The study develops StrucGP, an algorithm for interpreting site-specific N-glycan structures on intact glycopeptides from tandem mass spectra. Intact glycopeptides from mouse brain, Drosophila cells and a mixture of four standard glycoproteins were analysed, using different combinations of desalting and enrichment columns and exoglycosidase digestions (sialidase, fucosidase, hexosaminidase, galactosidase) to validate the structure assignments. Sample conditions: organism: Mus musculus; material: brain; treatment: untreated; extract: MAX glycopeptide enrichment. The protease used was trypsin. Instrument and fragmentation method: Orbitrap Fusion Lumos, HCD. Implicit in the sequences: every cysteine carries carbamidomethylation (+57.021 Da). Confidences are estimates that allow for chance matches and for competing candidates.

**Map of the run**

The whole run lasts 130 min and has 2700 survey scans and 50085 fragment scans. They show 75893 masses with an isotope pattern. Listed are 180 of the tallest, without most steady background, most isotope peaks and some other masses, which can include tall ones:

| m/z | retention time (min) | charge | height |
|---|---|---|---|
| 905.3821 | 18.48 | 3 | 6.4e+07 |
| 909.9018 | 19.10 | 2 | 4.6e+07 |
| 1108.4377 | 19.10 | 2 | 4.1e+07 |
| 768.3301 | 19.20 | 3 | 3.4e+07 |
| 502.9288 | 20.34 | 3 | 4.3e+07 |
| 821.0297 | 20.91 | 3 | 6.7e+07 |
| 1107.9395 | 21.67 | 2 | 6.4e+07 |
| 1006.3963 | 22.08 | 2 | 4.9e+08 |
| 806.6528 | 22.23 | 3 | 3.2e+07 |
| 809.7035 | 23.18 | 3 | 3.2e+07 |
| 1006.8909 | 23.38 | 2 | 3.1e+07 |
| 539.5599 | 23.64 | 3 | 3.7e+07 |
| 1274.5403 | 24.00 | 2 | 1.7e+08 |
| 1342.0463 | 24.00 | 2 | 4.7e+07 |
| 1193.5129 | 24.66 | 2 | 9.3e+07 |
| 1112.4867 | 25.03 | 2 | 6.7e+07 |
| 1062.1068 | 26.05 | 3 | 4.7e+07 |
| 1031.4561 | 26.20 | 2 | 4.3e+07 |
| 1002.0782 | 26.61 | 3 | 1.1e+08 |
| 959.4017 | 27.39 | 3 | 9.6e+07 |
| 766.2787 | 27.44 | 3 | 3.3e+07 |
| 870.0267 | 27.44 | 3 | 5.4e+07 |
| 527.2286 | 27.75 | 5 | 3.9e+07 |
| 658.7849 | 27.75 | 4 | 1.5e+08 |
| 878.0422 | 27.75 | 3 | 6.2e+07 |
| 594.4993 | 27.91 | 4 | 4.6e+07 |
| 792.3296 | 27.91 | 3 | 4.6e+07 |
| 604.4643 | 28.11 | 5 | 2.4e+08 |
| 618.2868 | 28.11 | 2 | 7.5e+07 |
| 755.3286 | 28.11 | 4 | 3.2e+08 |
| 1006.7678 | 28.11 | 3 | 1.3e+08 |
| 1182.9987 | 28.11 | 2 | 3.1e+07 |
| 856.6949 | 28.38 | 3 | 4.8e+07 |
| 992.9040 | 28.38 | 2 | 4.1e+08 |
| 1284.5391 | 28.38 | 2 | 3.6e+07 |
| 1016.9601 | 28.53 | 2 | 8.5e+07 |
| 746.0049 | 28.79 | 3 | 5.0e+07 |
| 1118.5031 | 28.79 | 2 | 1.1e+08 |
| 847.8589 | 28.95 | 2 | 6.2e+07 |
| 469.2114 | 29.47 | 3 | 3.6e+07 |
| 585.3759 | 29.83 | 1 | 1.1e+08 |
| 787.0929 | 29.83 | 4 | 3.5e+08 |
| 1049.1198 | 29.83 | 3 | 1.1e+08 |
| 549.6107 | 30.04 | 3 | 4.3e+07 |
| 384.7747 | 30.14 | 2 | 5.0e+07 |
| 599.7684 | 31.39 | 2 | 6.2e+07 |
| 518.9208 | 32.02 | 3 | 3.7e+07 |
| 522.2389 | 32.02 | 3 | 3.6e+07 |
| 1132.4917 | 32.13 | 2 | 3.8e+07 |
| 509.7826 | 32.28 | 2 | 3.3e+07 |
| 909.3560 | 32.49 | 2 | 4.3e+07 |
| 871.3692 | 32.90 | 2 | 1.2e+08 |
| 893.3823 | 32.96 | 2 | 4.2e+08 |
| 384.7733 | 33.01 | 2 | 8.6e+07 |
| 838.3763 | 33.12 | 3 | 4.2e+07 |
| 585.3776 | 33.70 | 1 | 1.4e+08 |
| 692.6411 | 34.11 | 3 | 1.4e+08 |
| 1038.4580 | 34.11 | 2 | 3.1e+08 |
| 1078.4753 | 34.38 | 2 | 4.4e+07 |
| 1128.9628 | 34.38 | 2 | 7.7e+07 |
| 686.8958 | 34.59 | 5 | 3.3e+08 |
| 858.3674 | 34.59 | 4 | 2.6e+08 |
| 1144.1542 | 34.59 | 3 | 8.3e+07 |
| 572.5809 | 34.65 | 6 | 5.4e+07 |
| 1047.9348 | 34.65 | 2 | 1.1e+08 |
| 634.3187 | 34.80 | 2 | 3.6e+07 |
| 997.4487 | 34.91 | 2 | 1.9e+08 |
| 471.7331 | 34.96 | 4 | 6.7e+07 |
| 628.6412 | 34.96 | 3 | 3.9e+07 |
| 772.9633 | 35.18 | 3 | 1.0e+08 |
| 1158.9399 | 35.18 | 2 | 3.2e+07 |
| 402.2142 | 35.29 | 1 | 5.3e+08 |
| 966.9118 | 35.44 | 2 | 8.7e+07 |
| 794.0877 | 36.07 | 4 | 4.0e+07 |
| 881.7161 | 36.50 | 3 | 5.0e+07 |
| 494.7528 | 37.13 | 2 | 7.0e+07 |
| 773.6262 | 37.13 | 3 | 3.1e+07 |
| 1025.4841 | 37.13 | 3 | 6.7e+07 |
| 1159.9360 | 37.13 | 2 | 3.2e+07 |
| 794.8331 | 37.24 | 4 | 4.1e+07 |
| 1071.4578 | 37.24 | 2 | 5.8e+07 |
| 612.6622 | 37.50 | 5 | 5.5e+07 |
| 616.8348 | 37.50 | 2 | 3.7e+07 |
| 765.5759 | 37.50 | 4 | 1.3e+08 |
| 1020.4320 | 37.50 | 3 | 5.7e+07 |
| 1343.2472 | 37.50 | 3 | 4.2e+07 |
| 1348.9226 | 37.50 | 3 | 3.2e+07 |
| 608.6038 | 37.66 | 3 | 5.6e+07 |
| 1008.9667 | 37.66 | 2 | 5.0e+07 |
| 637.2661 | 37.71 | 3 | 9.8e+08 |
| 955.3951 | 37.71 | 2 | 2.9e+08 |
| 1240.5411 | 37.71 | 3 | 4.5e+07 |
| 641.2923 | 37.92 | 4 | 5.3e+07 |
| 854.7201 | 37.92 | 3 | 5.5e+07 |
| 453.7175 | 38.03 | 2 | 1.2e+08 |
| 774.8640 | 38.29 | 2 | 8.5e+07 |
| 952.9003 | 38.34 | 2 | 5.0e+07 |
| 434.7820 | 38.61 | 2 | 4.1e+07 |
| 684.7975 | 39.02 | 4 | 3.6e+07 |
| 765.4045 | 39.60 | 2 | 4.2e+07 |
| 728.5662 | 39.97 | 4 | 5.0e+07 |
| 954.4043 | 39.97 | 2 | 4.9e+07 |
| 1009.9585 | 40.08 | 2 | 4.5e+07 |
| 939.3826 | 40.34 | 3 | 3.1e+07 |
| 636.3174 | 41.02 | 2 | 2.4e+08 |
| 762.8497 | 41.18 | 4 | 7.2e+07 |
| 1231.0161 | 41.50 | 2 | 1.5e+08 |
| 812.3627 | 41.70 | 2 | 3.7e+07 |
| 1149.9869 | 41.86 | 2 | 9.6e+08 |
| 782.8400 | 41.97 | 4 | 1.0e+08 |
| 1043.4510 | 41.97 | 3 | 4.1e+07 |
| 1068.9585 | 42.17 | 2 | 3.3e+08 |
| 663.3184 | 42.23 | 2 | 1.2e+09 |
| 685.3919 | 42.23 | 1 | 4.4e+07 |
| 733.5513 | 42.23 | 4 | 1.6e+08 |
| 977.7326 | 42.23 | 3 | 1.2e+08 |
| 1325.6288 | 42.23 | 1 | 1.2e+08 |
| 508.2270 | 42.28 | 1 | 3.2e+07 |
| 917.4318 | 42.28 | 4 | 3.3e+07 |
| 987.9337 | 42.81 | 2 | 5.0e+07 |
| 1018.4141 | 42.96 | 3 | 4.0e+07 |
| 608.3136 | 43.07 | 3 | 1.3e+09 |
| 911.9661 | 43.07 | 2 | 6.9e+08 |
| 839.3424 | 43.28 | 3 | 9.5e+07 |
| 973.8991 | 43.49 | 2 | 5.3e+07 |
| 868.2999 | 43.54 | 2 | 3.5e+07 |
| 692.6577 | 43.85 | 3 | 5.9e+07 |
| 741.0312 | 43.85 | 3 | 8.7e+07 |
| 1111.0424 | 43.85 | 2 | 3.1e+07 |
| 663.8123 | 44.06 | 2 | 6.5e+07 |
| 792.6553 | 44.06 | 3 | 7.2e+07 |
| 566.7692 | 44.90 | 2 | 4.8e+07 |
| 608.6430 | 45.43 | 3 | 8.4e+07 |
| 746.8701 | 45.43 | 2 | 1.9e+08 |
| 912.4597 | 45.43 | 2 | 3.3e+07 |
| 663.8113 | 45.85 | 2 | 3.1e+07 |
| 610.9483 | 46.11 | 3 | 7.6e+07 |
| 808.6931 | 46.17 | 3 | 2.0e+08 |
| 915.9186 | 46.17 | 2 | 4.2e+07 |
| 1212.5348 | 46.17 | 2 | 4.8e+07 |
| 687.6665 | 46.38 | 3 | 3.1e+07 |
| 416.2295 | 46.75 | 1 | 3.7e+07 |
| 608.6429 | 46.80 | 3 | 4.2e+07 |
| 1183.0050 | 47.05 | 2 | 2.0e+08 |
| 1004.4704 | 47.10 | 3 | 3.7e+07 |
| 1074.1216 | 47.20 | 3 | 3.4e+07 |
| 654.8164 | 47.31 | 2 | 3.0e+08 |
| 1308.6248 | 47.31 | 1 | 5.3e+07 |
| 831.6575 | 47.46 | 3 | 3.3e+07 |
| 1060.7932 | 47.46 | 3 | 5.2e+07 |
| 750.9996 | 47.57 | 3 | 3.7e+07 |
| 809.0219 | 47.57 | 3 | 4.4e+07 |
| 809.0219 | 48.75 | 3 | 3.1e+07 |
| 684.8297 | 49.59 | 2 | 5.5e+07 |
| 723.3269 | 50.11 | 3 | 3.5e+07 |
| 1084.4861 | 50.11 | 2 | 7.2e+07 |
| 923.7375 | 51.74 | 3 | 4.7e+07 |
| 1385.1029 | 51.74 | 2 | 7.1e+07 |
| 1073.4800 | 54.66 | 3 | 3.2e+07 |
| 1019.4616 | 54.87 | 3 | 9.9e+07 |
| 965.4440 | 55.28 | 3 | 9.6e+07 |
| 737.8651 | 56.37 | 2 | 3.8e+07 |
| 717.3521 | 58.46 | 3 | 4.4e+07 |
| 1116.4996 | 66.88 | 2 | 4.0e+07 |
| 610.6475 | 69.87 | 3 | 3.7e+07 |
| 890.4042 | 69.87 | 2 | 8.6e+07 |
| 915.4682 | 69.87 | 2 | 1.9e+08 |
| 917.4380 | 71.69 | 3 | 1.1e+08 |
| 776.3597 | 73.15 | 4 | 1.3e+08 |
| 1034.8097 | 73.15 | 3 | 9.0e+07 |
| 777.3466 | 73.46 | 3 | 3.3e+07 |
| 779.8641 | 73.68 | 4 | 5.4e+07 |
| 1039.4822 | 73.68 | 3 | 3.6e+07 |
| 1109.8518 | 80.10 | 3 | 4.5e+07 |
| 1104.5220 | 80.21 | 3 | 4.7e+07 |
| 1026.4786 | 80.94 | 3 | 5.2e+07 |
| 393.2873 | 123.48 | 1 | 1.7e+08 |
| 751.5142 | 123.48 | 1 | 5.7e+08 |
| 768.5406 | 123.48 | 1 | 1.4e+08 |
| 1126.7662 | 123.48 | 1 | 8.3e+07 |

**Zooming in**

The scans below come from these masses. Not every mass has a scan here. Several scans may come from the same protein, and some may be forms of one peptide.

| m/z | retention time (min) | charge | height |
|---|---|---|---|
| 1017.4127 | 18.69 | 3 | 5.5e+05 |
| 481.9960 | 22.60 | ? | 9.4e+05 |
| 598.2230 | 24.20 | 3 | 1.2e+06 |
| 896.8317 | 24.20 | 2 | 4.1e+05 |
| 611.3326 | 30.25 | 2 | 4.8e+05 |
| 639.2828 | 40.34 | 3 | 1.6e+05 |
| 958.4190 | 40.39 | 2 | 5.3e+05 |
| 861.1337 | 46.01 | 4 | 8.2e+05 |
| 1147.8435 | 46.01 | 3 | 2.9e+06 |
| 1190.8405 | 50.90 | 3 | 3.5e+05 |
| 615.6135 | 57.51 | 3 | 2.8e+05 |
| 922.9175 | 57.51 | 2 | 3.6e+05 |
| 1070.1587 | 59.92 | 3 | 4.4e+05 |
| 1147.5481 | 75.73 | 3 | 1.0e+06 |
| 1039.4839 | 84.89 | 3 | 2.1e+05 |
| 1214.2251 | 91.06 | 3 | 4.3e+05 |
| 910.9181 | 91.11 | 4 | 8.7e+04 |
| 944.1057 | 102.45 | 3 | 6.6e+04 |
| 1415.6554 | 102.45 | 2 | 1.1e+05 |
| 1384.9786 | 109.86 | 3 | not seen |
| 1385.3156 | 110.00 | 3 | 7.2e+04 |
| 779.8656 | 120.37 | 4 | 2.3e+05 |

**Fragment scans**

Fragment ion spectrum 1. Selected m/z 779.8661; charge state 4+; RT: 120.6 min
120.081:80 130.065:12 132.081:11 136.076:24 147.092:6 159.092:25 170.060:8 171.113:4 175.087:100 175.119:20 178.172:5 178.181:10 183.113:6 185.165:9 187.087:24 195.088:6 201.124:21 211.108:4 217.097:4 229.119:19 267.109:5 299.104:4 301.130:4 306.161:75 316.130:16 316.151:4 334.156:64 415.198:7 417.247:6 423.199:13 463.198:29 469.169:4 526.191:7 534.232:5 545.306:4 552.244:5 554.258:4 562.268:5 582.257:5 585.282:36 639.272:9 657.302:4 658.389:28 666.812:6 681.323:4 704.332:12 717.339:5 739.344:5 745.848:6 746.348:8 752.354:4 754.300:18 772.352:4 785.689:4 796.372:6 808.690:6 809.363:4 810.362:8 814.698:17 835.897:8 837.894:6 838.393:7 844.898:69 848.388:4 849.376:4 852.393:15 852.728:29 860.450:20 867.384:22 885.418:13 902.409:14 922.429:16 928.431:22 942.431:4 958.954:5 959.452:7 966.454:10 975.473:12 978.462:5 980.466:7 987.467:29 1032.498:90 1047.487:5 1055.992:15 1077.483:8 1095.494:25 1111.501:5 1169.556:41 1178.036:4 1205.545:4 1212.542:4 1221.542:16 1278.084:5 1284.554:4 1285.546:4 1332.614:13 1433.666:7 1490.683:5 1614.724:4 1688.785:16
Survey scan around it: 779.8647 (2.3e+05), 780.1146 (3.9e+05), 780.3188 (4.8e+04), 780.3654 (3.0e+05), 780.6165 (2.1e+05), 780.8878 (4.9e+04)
First choice: FWEVISDEHGIDPTGTYHGDSDLQLER
Match confidence: 0.99
Peak identities: y(9) = 1032.498 | Imm-F = 120.081 | a(2) = 306.161 | y(15)++ = 844.898 | b(2) = 334.156 | y(10) = 1169.556 | y(10)++ = 585.282 | b(3) = 463.198 | y(18)++ = 987.467 | y(23)+++ isotope = 852.728 | y(5) = 658.389 | Imm-W = 159.092 | Imm-Y = 136.076 | y(25)+++ = 928.431 | int(IS) = 201.124 | y(7) = 860.450 | y(1) = 175.119 | int(EV) = 229.119 | y(22)+++ = 814.698 | y(15) = 1688.785 | y(22)++ = 1221.542 | int(WE) = 316.130 | y(23)+++ = 852.393 | y(19)++ = 1055.992 | y(16)++ = 902.409 | y(11) = 1332.614 | int(HGID) = 423.199 | y(24)+++ = 885.418 | y(8) = 975.473 | y(19)+++ = 704.332 | y(15)-H2O++ = 835.897 | y(13)++ isotope = 746.348 | y(17)++ isotope = 959.452 | y(12) = 1433.666 | int(WEV) = 415.198 | y(13)++ = 745.848 | int(IS-H2O) = 183.113 | y(11)++ = 666.812 | int(HG) = 195.088 | y(14)++ = 796.372 | y(3) = 417.247 | b(4) = 562.268 | y(13) = 1490.683 | y(18)-H2O++ = 978.462 | int(EH) = 267.109 | y(12)++ = 717.339 | y(23)++ = 1278.084 | y(20)-H2O++ = 1111.501 | y(19)-NH3++ = 1047.487 | y(17)++ = 958.954 | int(SDEH) = 469.169 | int(GI) = 171.113 | y(21)+++ = 785.689 | int(EV-H2O) = 211.108 | int(PTGTYH) = 657.302 | y(22)-H2O++ = 1212.542 | int(YH) = 301.130 | y(21)++ = 1178.036 | y(4) = 545.306 | int(ISD) = 316.151

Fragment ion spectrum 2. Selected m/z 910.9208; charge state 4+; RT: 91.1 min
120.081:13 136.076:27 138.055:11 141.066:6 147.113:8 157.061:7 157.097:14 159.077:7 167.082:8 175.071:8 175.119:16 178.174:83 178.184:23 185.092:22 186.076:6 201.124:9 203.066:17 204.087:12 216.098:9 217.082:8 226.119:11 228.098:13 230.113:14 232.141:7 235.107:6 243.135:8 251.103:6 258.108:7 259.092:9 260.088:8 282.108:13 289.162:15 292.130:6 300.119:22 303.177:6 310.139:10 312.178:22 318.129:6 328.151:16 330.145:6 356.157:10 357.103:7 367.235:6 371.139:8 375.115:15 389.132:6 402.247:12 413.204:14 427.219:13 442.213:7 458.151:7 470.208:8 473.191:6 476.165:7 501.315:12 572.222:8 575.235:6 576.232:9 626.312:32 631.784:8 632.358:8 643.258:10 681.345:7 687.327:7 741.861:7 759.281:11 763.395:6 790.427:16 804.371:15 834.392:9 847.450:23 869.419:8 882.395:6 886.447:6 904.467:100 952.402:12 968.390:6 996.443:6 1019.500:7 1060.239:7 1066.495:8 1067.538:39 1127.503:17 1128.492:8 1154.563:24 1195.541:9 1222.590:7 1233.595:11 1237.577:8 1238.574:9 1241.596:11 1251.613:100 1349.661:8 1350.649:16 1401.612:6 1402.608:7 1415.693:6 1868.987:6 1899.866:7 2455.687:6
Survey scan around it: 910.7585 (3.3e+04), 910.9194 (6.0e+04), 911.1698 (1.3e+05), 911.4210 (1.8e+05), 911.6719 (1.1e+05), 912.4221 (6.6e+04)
First choice: SDGDTDSVSTMVVHDVEEISGTQPSYGGGTMVVQR
Match confidence: 0.90
Peak identities: y(12) = 1251.613 | y(9) = 904.467 | y(10) = 1067.538 | y(12)++ = 626.312 | Imm-Y = 136.076 | y(11) = 1154.563 | y(8) = 847.450 | int(PS) = 185.092 | b(2) = 203.066 | y(1) = 175.119 | y(7) = 790.427 | b(4) = 375.115 | y(16)-NH3++ = 804.371 | int(TQ) = 230.113 | int(PS-CO) = 157.097 | y(4) = 501.315 | y(3) = 402.247 | b(18)++ = 952.402 | y(12)-H2O = 1233.595 | int(QP) = 226.119 | b(8)-H2O = 759.281 | int(GGT) = 216.098 | int(IS) = 201.124 | int(EE) = 259.092 | int(PS-H2O) = 167.082 | int(EI) = 243.135 | int(DT) = 217.082 | b(3) = 260.088 | y(5) = 632.358 | a(2) = 175.071 | b(5)-H2O = 458.151 | b(5) = 476.165 | int(GT) = 159.077 | b(4)-H2O = 357.103 | y(13)-H2O++ = 681.345 | y(2) = 303.177 | int(DVEE) = 473.191 | int(DGDT) = 389.132 | int(SY) = 251.103 | int(GT-H2O) = 141.066 | y(9)-H2O = 886.447

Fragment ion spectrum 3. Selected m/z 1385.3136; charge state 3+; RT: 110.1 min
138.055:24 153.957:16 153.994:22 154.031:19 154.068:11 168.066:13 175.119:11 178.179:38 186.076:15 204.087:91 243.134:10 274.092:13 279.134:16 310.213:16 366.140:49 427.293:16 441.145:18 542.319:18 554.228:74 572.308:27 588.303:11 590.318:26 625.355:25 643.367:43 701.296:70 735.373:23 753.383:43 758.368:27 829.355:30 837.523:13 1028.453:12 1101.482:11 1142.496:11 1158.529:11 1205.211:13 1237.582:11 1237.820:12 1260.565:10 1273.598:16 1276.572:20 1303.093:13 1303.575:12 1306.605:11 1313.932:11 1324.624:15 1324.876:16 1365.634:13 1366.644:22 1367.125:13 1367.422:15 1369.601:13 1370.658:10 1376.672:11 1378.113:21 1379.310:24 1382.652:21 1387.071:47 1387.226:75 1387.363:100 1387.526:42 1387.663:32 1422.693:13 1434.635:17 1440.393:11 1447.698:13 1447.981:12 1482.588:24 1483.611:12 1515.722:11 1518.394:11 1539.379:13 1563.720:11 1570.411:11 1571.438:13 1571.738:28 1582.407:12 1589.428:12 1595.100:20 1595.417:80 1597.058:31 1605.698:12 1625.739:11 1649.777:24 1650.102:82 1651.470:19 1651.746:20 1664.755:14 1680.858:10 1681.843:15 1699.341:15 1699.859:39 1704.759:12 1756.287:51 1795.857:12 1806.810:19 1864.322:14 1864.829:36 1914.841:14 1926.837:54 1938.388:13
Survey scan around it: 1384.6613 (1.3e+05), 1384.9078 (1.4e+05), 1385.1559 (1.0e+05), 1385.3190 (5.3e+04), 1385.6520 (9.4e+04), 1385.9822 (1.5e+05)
First choice: LTIVDTPGFGDAVNN[Deamidated]SECWKPITDYVDQQFEQYFR
Match confidence: 0.45
Alternative assignments: LTIVDTPGFGDAVN[Deamidated]NSECWKPITDYVDQQFEQYFR (0.40)
Peak identities under the best match: y(29)++ = 1756.287 | b(6) = 643.367 | y(31)++ isotope = 1864.829 | b(6)-H2O = 625.355 | parent-H2O+++ = 1379.310 | y(19)++ = 1276.572 | y(30)++ = 1806.810 | b(5) = 542.319 | y(22)++ = 1434.635 | b(3)-H2O = 310.213 | b(4) = 427.293 | y(31)++ = 1864.322 | y(26)++ = 1605.698 | y(33)+++ = 1313.932 | y(1) = 175.119 | b(15) = 1515.722 | y(9) = 1260.565

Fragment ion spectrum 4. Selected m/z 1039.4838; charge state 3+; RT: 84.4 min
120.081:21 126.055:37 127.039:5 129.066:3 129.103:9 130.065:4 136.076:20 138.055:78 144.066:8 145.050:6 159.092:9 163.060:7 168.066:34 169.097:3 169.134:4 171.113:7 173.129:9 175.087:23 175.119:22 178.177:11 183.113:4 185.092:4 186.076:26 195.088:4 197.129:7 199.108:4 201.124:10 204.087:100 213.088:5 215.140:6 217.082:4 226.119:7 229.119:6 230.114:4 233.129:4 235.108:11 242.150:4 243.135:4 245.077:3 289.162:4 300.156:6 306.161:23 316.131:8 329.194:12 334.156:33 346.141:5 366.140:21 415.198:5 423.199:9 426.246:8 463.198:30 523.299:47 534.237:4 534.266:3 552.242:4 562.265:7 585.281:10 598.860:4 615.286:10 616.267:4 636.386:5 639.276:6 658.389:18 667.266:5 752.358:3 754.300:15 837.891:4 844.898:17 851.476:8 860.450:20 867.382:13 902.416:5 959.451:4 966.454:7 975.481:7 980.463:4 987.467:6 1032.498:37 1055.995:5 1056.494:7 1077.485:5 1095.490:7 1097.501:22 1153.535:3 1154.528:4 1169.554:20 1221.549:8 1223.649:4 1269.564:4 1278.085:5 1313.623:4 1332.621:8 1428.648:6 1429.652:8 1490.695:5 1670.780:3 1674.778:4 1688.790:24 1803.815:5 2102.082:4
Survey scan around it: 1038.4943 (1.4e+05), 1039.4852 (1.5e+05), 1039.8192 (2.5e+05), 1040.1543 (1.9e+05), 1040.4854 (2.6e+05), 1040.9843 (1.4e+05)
The same neutral mass as scan 1, in a different charge state, but 36 min earlier. The peaks in common include scan 1's y(13), y(15), y(15)++, y(16)++, y(18)++, y(19)++, y(22)++ and y(23)++.
First choice: FWEVISDEHGIDPTGTYHGDSDLQLER
Match confidence: 0.99
Peak identities: y(9) = 1032.498 | b(2) = 334.156 | b(3) = 463.198 | y(15) = 1688.790 | a(2) = 306.161 | y(1) = 175.119 | Imm-F = 120.081 | y(10) = 1169.554 | y(7) = 860.450 | Imm-Y = 136.076 | y(5) = 658.389 | y(15)++ = 844.898 | y(10)++ = 585.281 | Imm-W = 159.092 | int(HGID) = 423.199 | y(22)++ = 1221.549 | y(11) = 1332.621 | b(12) isotope = 1429.652 | y(19)++ isotope = 1056.494 | b(4) = 562.265 | y(8) = 975.481 | b(12) = 1428.648 | y(18)++ = 987.467 | y(13) = 1490.695 | y(23)++ = 1278.085 | int(WEV) = 415.198 | y(16) = 1803.815 | y(19)++ = 1055.995 | y(16)++ = 902.416 | b(11) = 1313.623 | y(23)-NH3++ = 1269.564 | y(15)-H2O = 1670.780

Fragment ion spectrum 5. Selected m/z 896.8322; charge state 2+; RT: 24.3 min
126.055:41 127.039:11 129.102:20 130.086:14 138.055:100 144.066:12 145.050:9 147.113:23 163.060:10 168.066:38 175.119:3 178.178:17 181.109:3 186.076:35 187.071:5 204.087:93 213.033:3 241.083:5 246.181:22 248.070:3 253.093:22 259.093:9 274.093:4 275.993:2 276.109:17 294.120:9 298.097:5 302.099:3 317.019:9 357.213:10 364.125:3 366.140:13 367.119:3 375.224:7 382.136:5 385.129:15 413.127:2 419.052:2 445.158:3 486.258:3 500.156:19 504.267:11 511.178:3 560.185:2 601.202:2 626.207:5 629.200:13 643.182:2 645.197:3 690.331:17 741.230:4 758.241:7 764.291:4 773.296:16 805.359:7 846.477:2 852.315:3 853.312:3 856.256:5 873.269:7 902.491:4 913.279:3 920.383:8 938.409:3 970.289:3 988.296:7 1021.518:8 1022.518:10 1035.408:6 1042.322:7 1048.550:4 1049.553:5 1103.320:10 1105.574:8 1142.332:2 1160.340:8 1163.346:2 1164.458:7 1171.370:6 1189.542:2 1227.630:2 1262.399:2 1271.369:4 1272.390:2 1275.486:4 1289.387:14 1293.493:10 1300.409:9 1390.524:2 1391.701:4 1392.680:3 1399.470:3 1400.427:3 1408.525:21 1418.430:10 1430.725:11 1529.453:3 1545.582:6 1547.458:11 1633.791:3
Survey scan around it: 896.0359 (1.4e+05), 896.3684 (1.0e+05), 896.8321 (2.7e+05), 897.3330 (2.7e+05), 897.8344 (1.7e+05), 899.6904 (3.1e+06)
First choice: SCHDEEDDDGEEEVK
Match confidence: 0.99
Peak identities: y(1) = 147.113 | y(2) = 246.181 | y(12) = 1408.525 | y(1)-H2O = 129.102 | b(4) = 500.156 | y(6) = 690.331 | y(13)++ = 773.296 | b(3) = 385.129 | y(1)-NH3 = 130.086 | b(11) = 1289.387 | b(5) = 629.200 | y(4) = 504.267 | b(9) = 1103.320 | y(3)-H2O = 357.213 | b(12) = 1418.430 | y(11) = 1293.493 | b(10) = 1160.340 | y(8) = 920.383 | b(7) = 873.269 | b(8) = 988.296 | y(10) = 1164.458 | y(7) = 805.359 | b(6) = 758.241 | y(3) = 375.224 | y(9) = 1035.408 | y(13) = 1545.582 | int(HDE) = 382.136 | b(11)-H2O = 1271.369 | y(11)-H2O = 1275.486 | y(13)-H2O++ = 764.291 | b(2) = 248.070 | int(HDE-H2O) = 364.125 | b(3)-H2O = 367.119 | b(11)++ = 645.197 | y(14)++ = 853.312 | y(4)-H2O = 486.258 | b(12)-H2O = 1400.427 | b(8)-H2O = 970.289 | b(13)-H2O = 1529.453 | int(HDEE) = 511.178 | int(DGE) = 302.099 | int(GEEE) = 445.158 | y(12)-H2O = 1390.524 | int(CHD) = 413.127 | a(5) = 601.202 | b(10)-H2O = 1142.332

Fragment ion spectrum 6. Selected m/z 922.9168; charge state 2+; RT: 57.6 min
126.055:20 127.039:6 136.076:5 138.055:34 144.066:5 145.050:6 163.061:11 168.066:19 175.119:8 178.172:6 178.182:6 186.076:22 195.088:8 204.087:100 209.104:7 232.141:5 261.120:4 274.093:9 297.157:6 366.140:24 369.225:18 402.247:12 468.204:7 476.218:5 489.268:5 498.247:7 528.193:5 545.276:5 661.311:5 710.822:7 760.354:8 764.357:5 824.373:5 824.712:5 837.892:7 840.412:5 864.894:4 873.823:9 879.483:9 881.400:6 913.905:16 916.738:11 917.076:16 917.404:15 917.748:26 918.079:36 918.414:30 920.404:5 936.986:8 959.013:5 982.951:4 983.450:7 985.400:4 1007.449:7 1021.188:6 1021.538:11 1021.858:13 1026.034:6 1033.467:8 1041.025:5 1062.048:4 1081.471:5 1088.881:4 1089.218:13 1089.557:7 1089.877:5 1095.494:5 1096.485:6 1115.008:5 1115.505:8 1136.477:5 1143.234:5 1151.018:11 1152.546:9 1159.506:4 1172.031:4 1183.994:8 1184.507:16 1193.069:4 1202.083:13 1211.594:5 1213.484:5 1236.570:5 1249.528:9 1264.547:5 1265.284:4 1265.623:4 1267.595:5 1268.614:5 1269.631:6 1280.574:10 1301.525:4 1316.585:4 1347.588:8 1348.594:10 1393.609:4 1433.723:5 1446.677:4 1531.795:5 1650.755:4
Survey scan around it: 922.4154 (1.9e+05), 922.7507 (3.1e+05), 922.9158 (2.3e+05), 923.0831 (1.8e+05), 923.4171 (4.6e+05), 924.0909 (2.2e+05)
First choice: HGGFVYYQEGCCLVR
Match confidence: 0.90
Peak identities: parent-H2O++ = 913.905 | y(10) isotope = 1348.594 | y(10) = 1347.588 | b(2) = 195.088 | y(1) = 175.119 | b(5) = 498.247 | b(8)-NH3++ = 468.204 | b(7) = 824.373 | Imm-Y = 136.076 | b(6) = 661.311 | b(9) = 1081.471 | y(6) = 764.357 | y(13) = 1650.755

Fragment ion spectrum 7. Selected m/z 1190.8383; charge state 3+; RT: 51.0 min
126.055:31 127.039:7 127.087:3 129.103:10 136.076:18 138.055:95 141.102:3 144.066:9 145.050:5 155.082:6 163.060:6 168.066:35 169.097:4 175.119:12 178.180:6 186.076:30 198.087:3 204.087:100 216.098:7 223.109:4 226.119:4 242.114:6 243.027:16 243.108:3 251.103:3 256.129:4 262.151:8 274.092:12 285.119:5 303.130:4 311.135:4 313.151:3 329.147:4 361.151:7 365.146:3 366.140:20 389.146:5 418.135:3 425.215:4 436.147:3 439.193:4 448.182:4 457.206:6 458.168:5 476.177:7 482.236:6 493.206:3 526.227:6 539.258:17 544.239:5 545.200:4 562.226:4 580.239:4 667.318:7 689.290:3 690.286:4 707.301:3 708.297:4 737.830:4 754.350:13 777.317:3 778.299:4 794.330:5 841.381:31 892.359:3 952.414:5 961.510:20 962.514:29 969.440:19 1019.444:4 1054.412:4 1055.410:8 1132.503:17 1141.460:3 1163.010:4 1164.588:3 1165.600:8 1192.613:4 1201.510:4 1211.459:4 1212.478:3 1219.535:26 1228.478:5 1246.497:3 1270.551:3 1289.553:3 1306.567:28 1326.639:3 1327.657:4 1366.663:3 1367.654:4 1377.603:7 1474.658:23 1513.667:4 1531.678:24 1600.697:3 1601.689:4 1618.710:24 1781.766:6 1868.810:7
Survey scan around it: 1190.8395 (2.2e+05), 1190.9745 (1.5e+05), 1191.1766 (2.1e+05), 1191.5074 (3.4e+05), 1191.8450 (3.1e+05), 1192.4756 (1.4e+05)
First choice: QGGYSSQSNYSSPGSSQSYSGPASSYQSSQGGYSR
Match confidence: 0.99
Peak identities: y(8) = 841.381 | y(12) = 1306.567 | y(11) = 1219.535 | y(15) = 1531.678 | y(16) = 1618.710 | y(14) = 1474.658 | y(9) = 969.440 | Imm-Y = 136.076 | y(10) = 1132.503 | y(5) = 539.258 | y(7) = 754.350 | y(1) = 175.119 | b(10)-NH3 = 1055.410 | y(2) = 262.151 | b(5)-NH3 = 476.177 | y(6) = 667.318 | y(18) = 1868.810 | y(13) = 1377.603 | int(SPG) = 242.114 | int(PGSSQ) = 457.206 | y(17) = 1781.766 | y(4) = 482.236 | y(9)-NH3 = 952.414 | int(PGSSQS) = 544.239 | b(4)-NH3 = 389.146 | int(SSQ-H2O) = 285.119 | b(12)-H2O = 1228.478 | b(6) = 580.239 | y(23)++ = 1163.010 | b(8)-NH3 = 778.299 | int(SSQ) = 303.130 | b(7)-H2O = 690.286 | int(SSPG) = 329.147 | int(PAS) = 256.129 | y(15)-H2O = 1513.667 | y(16)-NH3 = 1601.689 | int(GPA) = 226.119 | y(3) = 425.215 | y(14)++ = 737.830 | b(6)-H2O = 562.226 | b(7) = 708.297 | y(16)-H2O = 1600.697 | int(SGPA) = 313.151 | b(8)-H2O = 777.317 | b(3) = 243.108 | int(SNY) = 365.146 | b(11)-H2O = 1141.460 | b(12) = 1246.497 | b(5) = 493.206

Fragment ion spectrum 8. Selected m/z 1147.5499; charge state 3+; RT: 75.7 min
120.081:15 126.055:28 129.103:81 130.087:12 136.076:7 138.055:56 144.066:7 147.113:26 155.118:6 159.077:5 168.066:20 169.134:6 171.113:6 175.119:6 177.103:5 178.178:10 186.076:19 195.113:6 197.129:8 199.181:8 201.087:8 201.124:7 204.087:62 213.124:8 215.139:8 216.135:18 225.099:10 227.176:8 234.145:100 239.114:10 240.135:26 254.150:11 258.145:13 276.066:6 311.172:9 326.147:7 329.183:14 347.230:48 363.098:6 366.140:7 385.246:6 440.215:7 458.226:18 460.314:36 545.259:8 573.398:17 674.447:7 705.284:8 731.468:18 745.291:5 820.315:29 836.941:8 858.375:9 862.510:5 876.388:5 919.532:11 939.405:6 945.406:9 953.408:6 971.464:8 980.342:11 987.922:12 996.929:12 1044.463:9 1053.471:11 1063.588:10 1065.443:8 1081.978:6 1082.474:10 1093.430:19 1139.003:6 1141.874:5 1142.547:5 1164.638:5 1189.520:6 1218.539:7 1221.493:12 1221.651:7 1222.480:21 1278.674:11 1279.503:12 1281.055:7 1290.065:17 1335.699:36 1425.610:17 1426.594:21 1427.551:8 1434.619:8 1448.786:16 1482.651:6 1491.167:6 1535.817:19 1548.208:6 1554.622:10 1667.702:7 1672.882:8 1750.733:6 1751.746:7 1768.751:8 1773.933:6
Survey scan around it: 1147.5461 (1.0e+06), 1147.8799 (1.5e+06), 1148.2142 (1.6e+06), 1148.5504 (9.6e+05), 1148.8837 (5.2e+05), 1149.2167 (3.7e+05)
First choice: KEAESCDCLQ[Deamidated]GFQLTHSLGGGTGSGMGTLLISK
Match confidence: 0.45
Alternative assignments: KEAESCDCLQ[Deamidated]GFQLTHSLGGGTGSGMGTLLLSK (0.45); KEAESCDCLQGFQ[Deamidated]LTHSLGGGTGSGMGTLLISK (0.05)
Peak identities under the best match: y(2) = 234.145 | y(1)-H2O = 129.103 | y(3) = 347.230 | y(15) = 1335.699 | y(4) = 460.314 | b(7) = 820.315 | y(1) = 147.113 | b(2)-H2O = 240.135 | b(10) = 1222.480 | y(17) = 1535.817 | b(9) = 1093.430 | y(2)-H2O = 216.135 | y(7) = 731.468 | b(4) = 458.226 | y(5) = 573.398 | b(25)++ = 1290.065 | b(28)-H2O++ = 1425.610 | y(16) = 1448.786 | Imm-F = 120.081 | b(3) = 329.183 | b(2) = 258.145 | y(1)-NH3 = 130.087 | b(17)-H2O++ = 987.922 | b(17)++ = 996.929 | b(11) = 1279.503 | y(9) = 919.532 | b(8) = 980.342 | y(14) = 1278.674 | b(18)++ = 1053.471 | y(11) = 1063.588 | int(HS) = 225.099 | int(TH) = 239.114 | b(13) = 1554.622 | b(19)++ isotope = 1082.474 | b(3)-H2O = 311.172 | b(18)-H2O++ = 1044.463 | int(LL-CO) = 199.181 | y(18) = 1672.882 | int(EA) = 201.087 | b(6) = 705.284 | int(LT) = 215.139 | b(5) = 545.259 | b(15) = 1768.751 | int(LL) = 227.176 | y(18)++ = 836.941 | b(28)++ = 1434.619 | int(LT-H2O) = 197.129 | a(9) = 1065.443 | y(13) = 1221.651 | int(SL) = 201.124 | b(25)-H2O++ = 1281.055 | y(6) = 674.447 | b(4)-H2O = 440.215 | b(15)-NH3 = 1751.746 | b(14) = 1667.702 | int(THS) = 326.147 | b(19)++ = 1081.978 | b(21)++ = 1139.003 | int(CD) = 276.066 | b(22)++ = 1189.520 | b(29)-NH3++ = 1482.651 | int(LG) = 171.113 | b(29)++ = 1491.167 | b(16)++ = 953.408 | int(SCD) = 363.098 | y(19) = 1773.933 | int(GTLL) = 385.246 | b(15)-H2O = 1750.733 | y(30)-NH3++ = 1548.208 | y(8) = 862.510 | y(12) = 1164.638 | int(GT) = 159.077 | parent-NH3+++ = 1141.874

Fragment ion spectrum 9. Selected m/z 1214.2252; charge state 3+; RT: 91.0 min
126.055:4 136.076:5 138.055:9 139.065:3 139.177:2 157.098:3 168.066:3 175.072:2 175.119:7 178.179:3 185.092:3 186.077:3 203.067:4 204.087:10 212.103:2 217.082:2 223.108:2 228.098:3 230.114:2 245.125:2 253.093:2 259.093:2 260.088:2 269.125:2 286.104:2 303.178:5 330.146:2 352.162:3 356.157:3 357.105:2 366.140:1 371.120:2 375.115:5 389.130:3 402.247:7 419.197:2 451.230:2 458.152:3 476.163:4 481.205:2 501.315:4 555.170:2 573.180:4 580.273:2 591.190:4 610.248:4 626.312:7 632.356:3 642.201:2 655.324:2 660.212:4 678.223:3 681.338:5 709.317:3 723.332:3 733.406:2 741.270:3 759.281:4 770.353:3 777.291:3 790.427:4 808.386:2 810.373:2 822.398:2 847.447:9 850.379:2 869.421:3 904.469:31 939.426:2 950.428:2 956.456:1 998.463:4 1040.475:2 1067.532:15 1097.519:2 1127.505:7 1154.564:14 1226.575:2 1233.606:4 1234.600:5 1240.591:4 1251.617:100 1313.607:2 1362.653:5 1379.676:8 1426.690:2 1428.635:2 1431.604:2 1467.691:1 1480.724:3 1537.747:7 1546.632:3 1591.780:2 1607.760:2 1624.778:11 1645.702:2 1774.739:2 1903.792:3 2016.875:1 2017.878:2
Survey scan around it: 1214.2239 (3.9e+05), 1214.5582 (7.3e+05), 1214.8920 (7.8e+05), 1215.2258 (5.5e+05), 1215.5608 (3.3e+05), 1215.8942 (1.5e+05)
The same neutral mass as scan 2, in a different charge state and at about the same time. Shared peaks include scan 2's y(5), y(7), y(8), y(9), y(10), y(11), y(12) and y(12)++.
First choice: SDGDTDSVSTMVVHDVEEISGTQPSYGGGTMVVQR
Match confidence: 0.99
Peak identities: y(12) = 1251.617 | y(9) = 904.469 | y(10) = 1067.532 | y(11) = 1154.564 | y(16) = 1624.778 | y(8) = 847.447 | y(13) = 1379.676 | y(15) = 1537.747 | y(3) = 402.247 | y(12)++ = 626.312 | y(1) = 175.119 | y(2) = 303.178 | b(4) = 375.115 | y(12)-NH3 = 1234.600 | y(13)-NH3 = 1362.653 | Imm-Y = 136.076 | y(13)-H2O++ = 681.338 | y(7) = 790.427 | b(6) = 591.190 | b(8)-H2O = 759.281 | b(5) = 476.163 | y(12)-H2O = 1233.606 | b(7)-H2O = 660.212 | b(2) = 203.067 | b(6)-H2O = 573.180 | y(4) = 501.315 | b(18) = 1903.792 | int(PS) = 185.092 | int(VHD) = 352.162 | y(14) = 1480.724 | y(5) = 632.356 | b(7) = 678.223 | b(5)-H2O = 458.152 | b(8) = 777.291 | int(DGDT) = 389.130 | int(PS-CO) = 157.098 | b(15) = 1546.632 | b(16) = 1645.702 | b(19) isotope = 2017.878 | int(DT) = 217.082 | y(16)-NH3 = 1607.760 | int(HDVE) = 481.205 | b(17) = 1774.739 | y(6) = 733.406 | b(14) = 1431.604 | int(HD) = 253.093 | b(3) = 260.088 | int(VVHD) = 451.230 | int(TQ) = 230.114 | int(TQ-H2O) = 212.103 | int(EE) = 259.093 | a(2) = 175.072 | b(4)-H2O = 357.105 | int(VSTM) = 419.197 | b(19) = 2016.875

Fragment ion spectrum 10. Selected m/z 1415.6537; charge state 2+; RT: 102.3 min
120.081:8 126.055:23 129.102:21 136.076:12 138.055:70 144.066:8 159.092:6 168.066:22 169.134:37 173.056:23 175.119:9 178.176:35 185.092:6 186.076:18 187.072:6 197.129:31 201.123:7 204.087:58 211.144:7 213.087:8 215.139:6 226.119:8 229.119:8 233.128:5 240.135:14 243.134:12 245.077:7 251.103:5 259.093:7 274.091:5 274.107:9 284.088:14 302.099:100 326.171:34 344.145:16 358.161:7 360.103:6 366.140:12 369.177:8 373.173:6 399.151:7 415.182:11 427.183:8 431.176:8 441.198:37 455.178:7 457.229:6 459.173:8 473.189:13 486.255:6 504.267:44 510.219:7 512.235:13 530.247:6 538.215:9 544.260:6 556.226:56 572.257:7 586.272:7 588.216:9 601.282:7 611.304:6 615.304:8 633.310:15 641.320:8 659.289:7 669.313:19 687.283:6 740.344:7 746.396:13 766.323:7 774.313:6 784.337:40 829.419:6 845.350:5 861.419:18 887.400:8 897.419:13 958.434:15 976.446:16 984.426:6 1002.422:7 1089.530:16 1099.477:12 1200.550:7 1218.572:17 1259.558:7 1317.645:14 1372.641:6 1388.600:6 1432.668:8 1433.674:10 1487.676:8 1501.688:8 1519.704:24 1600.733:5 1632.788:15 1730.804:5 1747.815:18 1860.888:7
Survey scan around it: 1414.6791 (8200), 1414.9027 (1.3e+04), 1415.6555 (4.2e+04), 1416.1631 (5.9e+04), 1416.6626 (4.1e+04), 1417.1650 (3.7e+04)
First choice: DGELPVEDDIDLSDVELDDLEKDEL
Match confidence: 0.99
Peak identities: b(3) = 302.099 | int(PVEDD) = 556.226 | y(4) = 504.267 | int(PVED) = 441.198 | int(PVE) = 326.171 | y(13) = 1519.704 | b(2) = 173.056 | int(PVEDDI) = 669.313 | y(7) = 861.419 | y(15) = 1747.815 | y(10) = 1218.572 | int(VED) = 344.145 | y(8) = 976.446 | y(9) = 1089.530 | y(8)-H2O = 958.434 | y(5) = 633.310 | y(14) = 1632.788 | b(3)-H2O = 284.088 | y(11) = 1317.645 | int(EDDI) = 473.189 | y(6) = 746.396 | b(5) = 512.235 | y(2)-H2O = 243.134 | b(4) = 415.182 | y(12) isotope = 1433.674 | a(3) = 274.107 | y(5)-H2O = 615.304 | y(12) = 1432.668 | int(VEDD) = 459.173 | y(13)-H2O = 1501.688 | int(DLSD) = 431.176 | b(7) = 740.344 | y(16) = 1860.888 | y(3)-H2O = 358.161 | int(DIDL) = 457.229 | int(EDD) = 360.103 | int(EKD) = 373.173 | b(6) = 611.304 | y(4)-H2O = 486.255

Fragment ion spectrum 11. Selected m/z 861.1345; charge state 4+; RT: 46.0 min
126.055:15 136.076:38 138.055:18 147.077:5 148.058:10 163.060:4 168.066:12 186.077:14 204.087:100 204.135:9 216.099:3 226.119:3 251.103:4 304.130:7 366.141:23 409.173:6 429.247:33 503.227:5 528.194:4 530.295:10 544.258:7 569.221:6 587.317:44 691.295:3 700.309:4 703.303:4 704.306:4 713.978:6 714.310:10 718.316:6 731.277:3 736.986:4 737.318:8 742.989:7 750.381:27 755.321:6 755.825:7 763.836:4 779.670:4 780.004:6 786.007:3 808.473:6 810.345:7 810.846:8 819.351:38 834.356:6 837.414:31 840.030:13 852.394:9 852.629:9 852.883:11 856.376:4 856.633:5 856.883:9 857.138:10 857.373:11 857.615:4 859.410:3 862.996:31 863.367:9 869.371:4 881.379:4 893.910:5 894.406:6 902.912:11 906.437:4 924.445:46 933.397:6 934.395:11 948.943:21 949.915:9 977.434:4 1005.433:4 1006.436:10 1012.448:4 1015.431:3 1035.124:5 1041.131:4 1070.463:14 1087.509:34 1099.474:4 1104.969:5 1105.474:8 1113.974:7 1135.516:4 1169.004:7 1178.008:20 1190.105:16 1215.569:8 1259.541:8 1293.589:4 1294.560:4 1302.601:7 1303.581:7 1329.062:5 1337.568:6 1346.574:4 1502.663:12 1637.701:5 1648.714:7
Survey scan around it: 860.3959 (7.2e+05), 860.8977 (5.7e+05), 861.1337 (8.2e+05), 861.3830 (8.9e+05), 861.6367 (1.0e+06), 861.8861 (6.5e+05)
First choice: ASYSSGYQSHQGQQQPYNQSQYSSYGTPQGK
Match confidence: 0.99
Peak identities: y(9) = 924.445 | y(6) = 587.317 | b(15)++ = 819.351 | Imm-Y = 136.076 | y(10) = 1087.509 | y(4) = 429.247 | y(8) = 837.414 | y(7) = 750.381 | b(21)++ = 1178.008 | b(19)++ = 1070.463 | y(16)++ = 902.912 | b(18)++ = 1006.436 | parent-NH3++++ isotope = 857.138 | y(5) = 530.295 | parent-NH3++++ = 856.883 | y(2) = 204.135 | b(22)++ = 1259.541 | y(11) = 1215.569 | b(20)-NH3++ = 1105.474 | b(15)-NH3++ = 810.846 | b(21)-H2O++ = 1169.004 | y(10)++ = 544.258 | b(3)-H2O = 304.130 | b(20)++ = 1113.974 | y(12) = 1302.601 | b(15)-H2O++ = 810.345 | b(14)++ isotope = 755.825 | b(14)++ = 755.321 | b(4) = 409.173 | b(24)-H2O++ = 1337.568 | y(16)-NH3++ = 894.406 | int(PYNQSQ) = 718.316 | parent-H2O++++ = 856.633 | b(15) = 1637.701 | b(20)-H2O++ = 1104.969 | int(QPYN) = 503.227 | y(16)-H2O++ = 893.910 | int(SY) = 251.103 | y(9)-H2O = 906.437 | b(24)++ = 1346.574 | int(QS) = 216.099 | b(13)++ = 691.295 | int(QP) = 226.119

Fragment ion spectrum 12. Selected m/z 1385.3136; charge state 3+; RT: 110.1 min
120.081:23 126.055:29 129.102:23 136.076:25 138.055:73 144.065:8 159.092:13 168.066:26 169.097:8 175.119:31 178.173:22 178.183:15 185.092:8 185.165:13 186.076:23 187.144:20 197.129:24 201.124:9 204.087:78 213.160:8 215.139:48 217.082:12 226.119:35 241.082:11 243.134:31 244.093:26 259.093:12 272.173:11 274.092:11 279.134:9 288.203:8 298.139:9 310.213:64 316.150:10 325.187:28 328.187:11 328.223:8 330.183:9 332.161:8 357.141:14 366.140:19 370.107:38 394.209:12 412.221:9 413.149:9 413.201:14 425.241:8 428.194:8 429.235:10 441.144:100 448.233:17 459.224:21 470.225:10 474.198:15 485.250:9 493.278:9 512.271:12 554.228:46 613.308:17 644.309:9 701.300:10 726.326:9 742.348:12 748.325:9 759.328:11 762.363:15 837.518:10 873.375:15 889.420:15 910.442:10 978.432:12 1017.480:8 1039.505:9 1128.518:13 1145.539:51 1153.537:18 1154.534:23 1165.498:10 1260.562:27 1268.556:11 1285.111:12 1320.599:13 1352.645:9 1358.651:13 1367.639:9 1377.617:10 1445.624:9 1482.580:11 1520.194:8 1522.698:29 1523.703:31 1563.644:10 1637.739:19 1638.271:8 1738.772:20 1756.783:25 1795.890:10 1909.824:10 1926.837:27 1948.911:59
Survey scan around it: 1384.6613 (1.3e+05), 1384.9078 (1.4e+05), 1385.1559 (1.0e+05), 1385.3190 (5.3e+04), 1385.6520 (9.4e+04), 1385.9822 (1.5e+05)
First choice: LTIVDTPGFGDAVNN[Deamidated]SECWKPITDYVDQQFEQYFR
Match confidence: 0.55
Alternative assignments: LTIVDTPGFGDAVN[Deamidated]NSECWKPITDYVDQQFEQYFR (0.10)
Peak identities under the best match: b(3)-H2O = 310.213 | y(15) = 1948.911 | y(8) = 1145.539 | b(2) = 215.139 | y(1) = 175.119 | y(11) isotope = 1523.703 | y(11) = 1522.698 | y(9) = 1260.562 | int(GDA) = 244.093 | Imm-Y = 136.076 | b(2)-H2O = 197.129 | Imm-F = 120.081 | y(13) = 1738.772 | a(2) = 187.144 | y(12) = 1637.739 | y(4) = 613.308 | int(PGFGD) = 474.198 | y(6) = 889.420 | int(VDTP) = 413.201 | y(8)-NH3 = 1128.518 | Imm-W = 159.092 | y(5) = 742.348 | int(IVD) = 328.187 | y(21)++ = 1377.617 | int(TIVD) = 429.235 | int(VDT) = 316.150 | int(VDT-H2O) = 298.139 | y(3) = 485.250 | y(7) = 1017.480 | b(3) = 328.223

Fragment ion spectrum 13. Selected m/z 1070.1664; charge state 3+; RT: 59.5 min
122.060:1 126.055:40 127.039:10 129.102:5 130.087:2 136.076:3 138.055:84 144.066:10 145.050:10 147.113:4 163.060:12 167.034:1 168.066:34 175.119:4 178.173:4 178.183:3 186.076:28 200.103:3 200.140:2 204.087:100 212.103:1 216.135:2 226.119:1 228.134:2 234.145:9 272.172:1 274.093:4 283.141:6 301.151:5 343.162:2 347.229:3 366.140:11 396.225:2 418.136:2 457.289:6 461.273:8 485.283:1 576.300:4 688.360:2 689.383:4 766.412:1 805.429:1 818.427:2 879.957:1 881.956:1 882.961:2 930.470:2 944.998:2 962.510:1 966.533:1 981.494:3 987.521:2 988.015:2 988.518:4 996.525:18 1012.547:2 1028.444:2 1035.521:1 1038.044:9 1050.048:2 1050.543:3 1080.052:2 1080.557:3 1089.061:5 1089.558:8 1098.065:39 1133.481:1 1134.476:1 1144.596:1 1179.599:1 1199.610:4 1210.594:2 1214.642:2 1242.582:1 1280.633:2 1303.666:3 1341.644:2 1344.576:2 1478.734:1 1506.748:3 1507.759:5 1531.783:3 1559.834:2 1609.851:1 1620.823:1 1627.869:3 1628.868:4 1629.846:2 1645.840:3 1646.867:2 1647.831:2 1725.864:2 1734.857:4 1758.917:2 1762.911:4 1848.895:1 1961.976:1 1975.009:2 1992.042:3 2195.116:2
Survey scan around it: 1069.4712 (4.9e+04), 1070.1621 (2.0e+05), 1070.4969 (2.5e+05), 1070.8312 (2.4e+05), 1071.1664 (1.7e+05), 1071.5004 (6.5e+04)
First choice: NLTRPSLTQYELDNLSK with an N-glycan of composition HexNAc2Hex5 (+1216.423 Da); the site is not settled
Match confidence: 0.90
Peak identities: HexNAc oxonium = 204.087 | HexNAc fragment oxonium = 138.055 | Y1++ = 1098.065 | HexNAc-2H2O oxonium = 168.066 | HexNAc-H2O oxonium = 186.076 | Y0++ = 996.525 | HexHexNAc oxonium = 366.140 | HexNAc fragment oxonium = 144.066 | y(2) = 234.145 | y(4) = 461.273 | a(4) = 457.289 | y(13) = 1507.759 | y(1)-H2O = 129.102 | Y2++ = 1199.610 | y(6) = 689.383 | y(5) = 576.300 | y(1) = 147.113 | y(8) = 981.494 | y(3) = 347.229 | b(13) = 1531.783 | Y0 = 1992.042 | b(11) = 1303.666 | Imm-Y = 136.076 | b(2) = 228.134 | Y1 = 2195.116 | y(15)++ = 882.961 | y(7) = 818.427 | y(1)-NH3 = 130.087 | b(15) = 1758.917 | y(2)-H2O = 216.135 | Y3++ = 1280.633 | a(2) = 200.140 | y(10) = 1210.594 | int(LDN) = 343.162 | b(15)++ = 879.957 | b(4) = 485.283

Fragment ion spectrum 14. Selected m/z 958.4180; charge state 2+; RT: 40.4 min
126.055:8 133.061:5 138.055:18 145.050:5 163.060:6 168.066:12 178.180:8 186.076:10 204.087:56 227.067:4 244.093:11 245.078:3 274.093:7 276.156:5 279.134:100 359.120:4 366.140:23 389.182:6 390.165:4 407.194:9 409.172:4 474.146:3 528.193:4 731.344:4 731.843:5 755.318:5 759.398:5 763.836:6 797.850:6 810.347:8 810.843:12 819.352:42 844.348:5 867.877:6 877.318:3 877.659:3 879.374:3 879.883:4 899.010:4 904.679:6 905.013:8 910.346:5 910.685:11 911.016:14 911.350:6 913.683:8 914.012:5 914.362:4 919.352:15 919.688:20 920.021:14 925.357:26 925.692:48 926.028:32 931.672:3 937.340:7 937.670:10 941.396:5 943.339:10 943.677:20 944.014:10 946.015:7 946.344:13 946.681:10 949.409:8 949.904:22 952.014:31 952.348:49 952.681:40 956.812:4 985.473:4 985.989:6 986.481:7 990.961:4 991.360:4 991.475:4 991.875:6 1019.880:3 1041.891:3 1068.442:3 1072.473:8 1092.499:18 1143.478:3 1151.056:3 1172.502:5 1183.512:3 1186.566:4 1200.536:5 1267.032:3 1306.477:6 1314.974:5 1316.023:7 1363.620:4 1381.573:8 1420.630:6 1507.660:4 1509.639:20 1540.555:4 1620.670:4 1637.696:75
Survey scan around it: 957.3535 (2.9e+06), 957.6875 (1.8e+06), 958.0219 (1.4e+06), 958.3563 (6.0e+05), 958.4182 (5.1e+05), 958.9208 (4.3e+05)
Compared with scan 11, this peptide measures about 1525.69 Da lighter. Recurring here: that scan's b(4), b(14)++, b(15) and b(15)++.
First choice: ASYSSGYQSHQGQQQPY
Match confidence: 0.99
Peak identities: y(2) = 279.134 | b(15) = 1637.696 | b(15)++ = 819.352 | parent-NH3++ = 949.904 | b(14) = 1509.639 | b(15)-NH3++ = 810.843 | y(3) = 407.194 | parent-H2O++ = 949.409 | b(13) = 1381.573 | y(9) = 1072.473 | b(15)-H2O++ = 810.347 | y(12) = 1420.630 | y(14)++ = 797.850 | b(16)++ = 867.877 | y(3)-H2O = 389.182 | b(14)++ = 755.318 | b(8) = 844.348 | y(10) = 1200.536 | y(13) = 1507.660 | y(15)++ isotope = 879.883 | b(15)-NH3 = 1620.670 | y(3)-NH3 = 390.165 | b(9)-NH3 = 914.362 | b(4) = 409.172 | y(15)++ = 879.374 | y(10)-NH3 = 1183.512 | b(10) = 1068.442

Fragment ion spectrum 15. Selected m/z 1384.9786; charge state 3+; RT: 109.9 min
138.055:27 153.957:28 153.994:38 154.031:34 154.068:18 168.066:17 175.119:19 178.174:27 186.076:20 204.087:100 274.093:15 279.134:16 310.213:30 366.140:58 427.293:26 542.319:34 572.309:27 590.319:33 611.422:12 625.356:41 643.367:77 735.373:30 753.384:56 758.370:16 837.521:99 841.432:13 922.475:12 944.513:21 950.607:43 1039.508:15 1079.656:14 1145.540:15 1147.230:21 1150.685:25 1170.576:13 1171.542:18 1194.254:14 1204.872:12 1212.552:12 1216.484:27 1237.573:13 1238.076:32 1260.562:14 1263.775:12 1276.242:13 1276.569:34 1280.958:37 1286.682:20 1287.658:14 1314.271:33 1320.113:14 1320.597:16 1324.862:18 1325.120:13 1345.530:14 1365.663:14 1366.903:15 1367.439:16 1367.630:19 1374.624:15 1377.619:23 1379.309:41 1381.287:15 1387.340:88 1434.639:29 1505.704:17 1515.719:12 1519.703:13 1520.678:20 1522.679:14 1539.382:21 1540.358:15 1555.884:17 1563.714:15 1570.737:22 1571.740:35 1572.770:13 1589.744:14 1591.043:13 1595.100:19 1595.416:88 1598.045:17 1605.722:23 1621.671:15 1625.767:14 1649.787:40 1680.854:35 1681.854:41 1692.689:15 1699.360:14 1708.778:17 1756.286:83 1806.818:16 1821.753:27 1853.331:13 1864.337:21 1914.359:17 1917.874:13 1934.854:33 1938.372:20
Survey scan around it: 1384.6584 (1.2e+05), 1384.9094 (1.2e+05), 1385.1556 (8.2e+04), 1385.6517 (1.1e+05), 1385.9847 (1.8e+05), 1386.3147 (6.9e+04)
First choice: LTIVDTPGFGDAVNNSECWKPITDYVDQQFEQYFR
Match confidence: 0.90
Peak identities: b(6) = 643.367 | b(6)-H2O = 625.356 | parent-NH3+++ = 1379.309 | y(19)++ = 1276.569 | b(5) = 542.319 | b(3)-H2O = 310.213 | b(4) = 427.293 | b(9) = 944.513 | b(13) = 1286.682 | y(1) = 175.119 | y(8) = 1145.540 | y(9) = 1260.562 | y(20)++ = 1320.113 | y(11) = 1522.679

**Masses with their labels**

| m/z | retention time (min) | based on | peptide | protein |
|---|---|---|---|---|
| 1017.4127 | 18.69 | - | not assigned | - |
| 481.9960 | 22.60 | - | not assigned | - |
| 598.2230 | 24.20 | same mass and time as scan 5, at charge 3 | SCHDEEDDDGEEEVK | Ryr2 |
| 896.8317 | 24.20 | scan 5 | SCHDEEDDDGEEEVK | Ryr2 |
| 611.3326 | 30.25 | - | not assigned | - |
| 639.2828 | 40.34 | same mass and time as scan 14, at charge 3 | ASYSSGYQSHQGQQQPY | Ilf3 |
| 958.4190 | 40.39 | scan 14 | ASYSSGYQSHQGQQQPY | Ilf3 |
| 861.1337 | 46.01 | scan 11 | ASYSSGYQSHQGQQQPYNQSQYSSYGTPQGK | Ilf3 |
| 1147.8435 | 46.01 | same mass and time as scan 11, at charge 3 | ASYSSGYQSHQGQQQPYNQSQYSSYGTPQGK | Ilf3 |
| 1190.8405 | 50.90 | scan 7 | QGGYSSQSNYSSPGSSQSYSGPASSYQSSQGGYSR | Ilf3 |
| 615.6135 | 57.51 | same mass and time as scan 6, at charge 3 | HGGFVYYQEGCCLVR | Prepl |
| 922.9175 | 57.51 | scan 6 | HGGFVYYQEGCCLVR | Prepl |
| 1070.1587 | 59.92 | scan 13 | NLTRPSLTQYELDNLSK and an N-glycan of composition HexNAc2Hex5 (+1216.423 Da), position not fixed by the fragments | Sdk2 |
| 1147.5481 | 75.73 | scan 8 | KEAESCDCLQ[Deamidated]GFQLTHSLGGGTGSGMGTLLISK (site uncertain) | Tubb4b (or a close relative) |
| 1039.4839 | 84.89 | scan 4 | FWEVISDEHGIDPTGTYHGDSDLQLER | Tubb4b (or a close relative) |
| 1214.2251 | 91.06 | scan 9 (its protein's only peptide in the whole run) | SDGDTDSVSTMVVHDVEEISGTQPSYGGGTMVVQR | Mink1 (rests on one peptide) |
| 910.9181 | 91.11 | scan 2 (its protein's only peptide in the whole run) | SDGDTDSVSTMVVHDVEEISGTQPSYGGGTMVVQR | Mink1 (rests on one peptide) |
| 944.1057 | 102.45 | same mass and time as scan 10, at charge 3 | DGELPVEDDIDLSDVELDDLEKDEL | Pdia6 |
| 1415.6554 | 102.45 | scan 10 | DGELPVEDDIDLSDVELDDLEKDEL | Pdia6 |
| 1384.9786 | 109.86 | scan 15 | LTIVDTPGFGDAVNNSECWKPITDYVDQQFEQYFR | Septin5 |
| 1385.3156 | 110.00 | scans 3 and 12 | LTIVDTPGFGDAVNN[Deamidated]SECWKPITDYVDQQFEQYFR (uncertain) | Septin5, if the peptide is right |
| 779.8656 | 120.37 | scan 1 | FWEVISDEHGIDPTGTYHGDSDLQLER | Tubb4b (or a close relative) |

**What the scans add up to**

- Scans 1, 4 and 8: 2 peptides of Tubulin beta-4B chain (Tubb4b, P68372). These scans cover residues 20-46 and 122-154 of its 445 residues. Each could also come from a close relative.
- Scans 7, 11 and 14: 3 peptides of Interleukin enhancer-binding factor 3 (Ilf3, Q9Z1X4). These scans cover residues 744-774 and 853-887 of its 898 residues.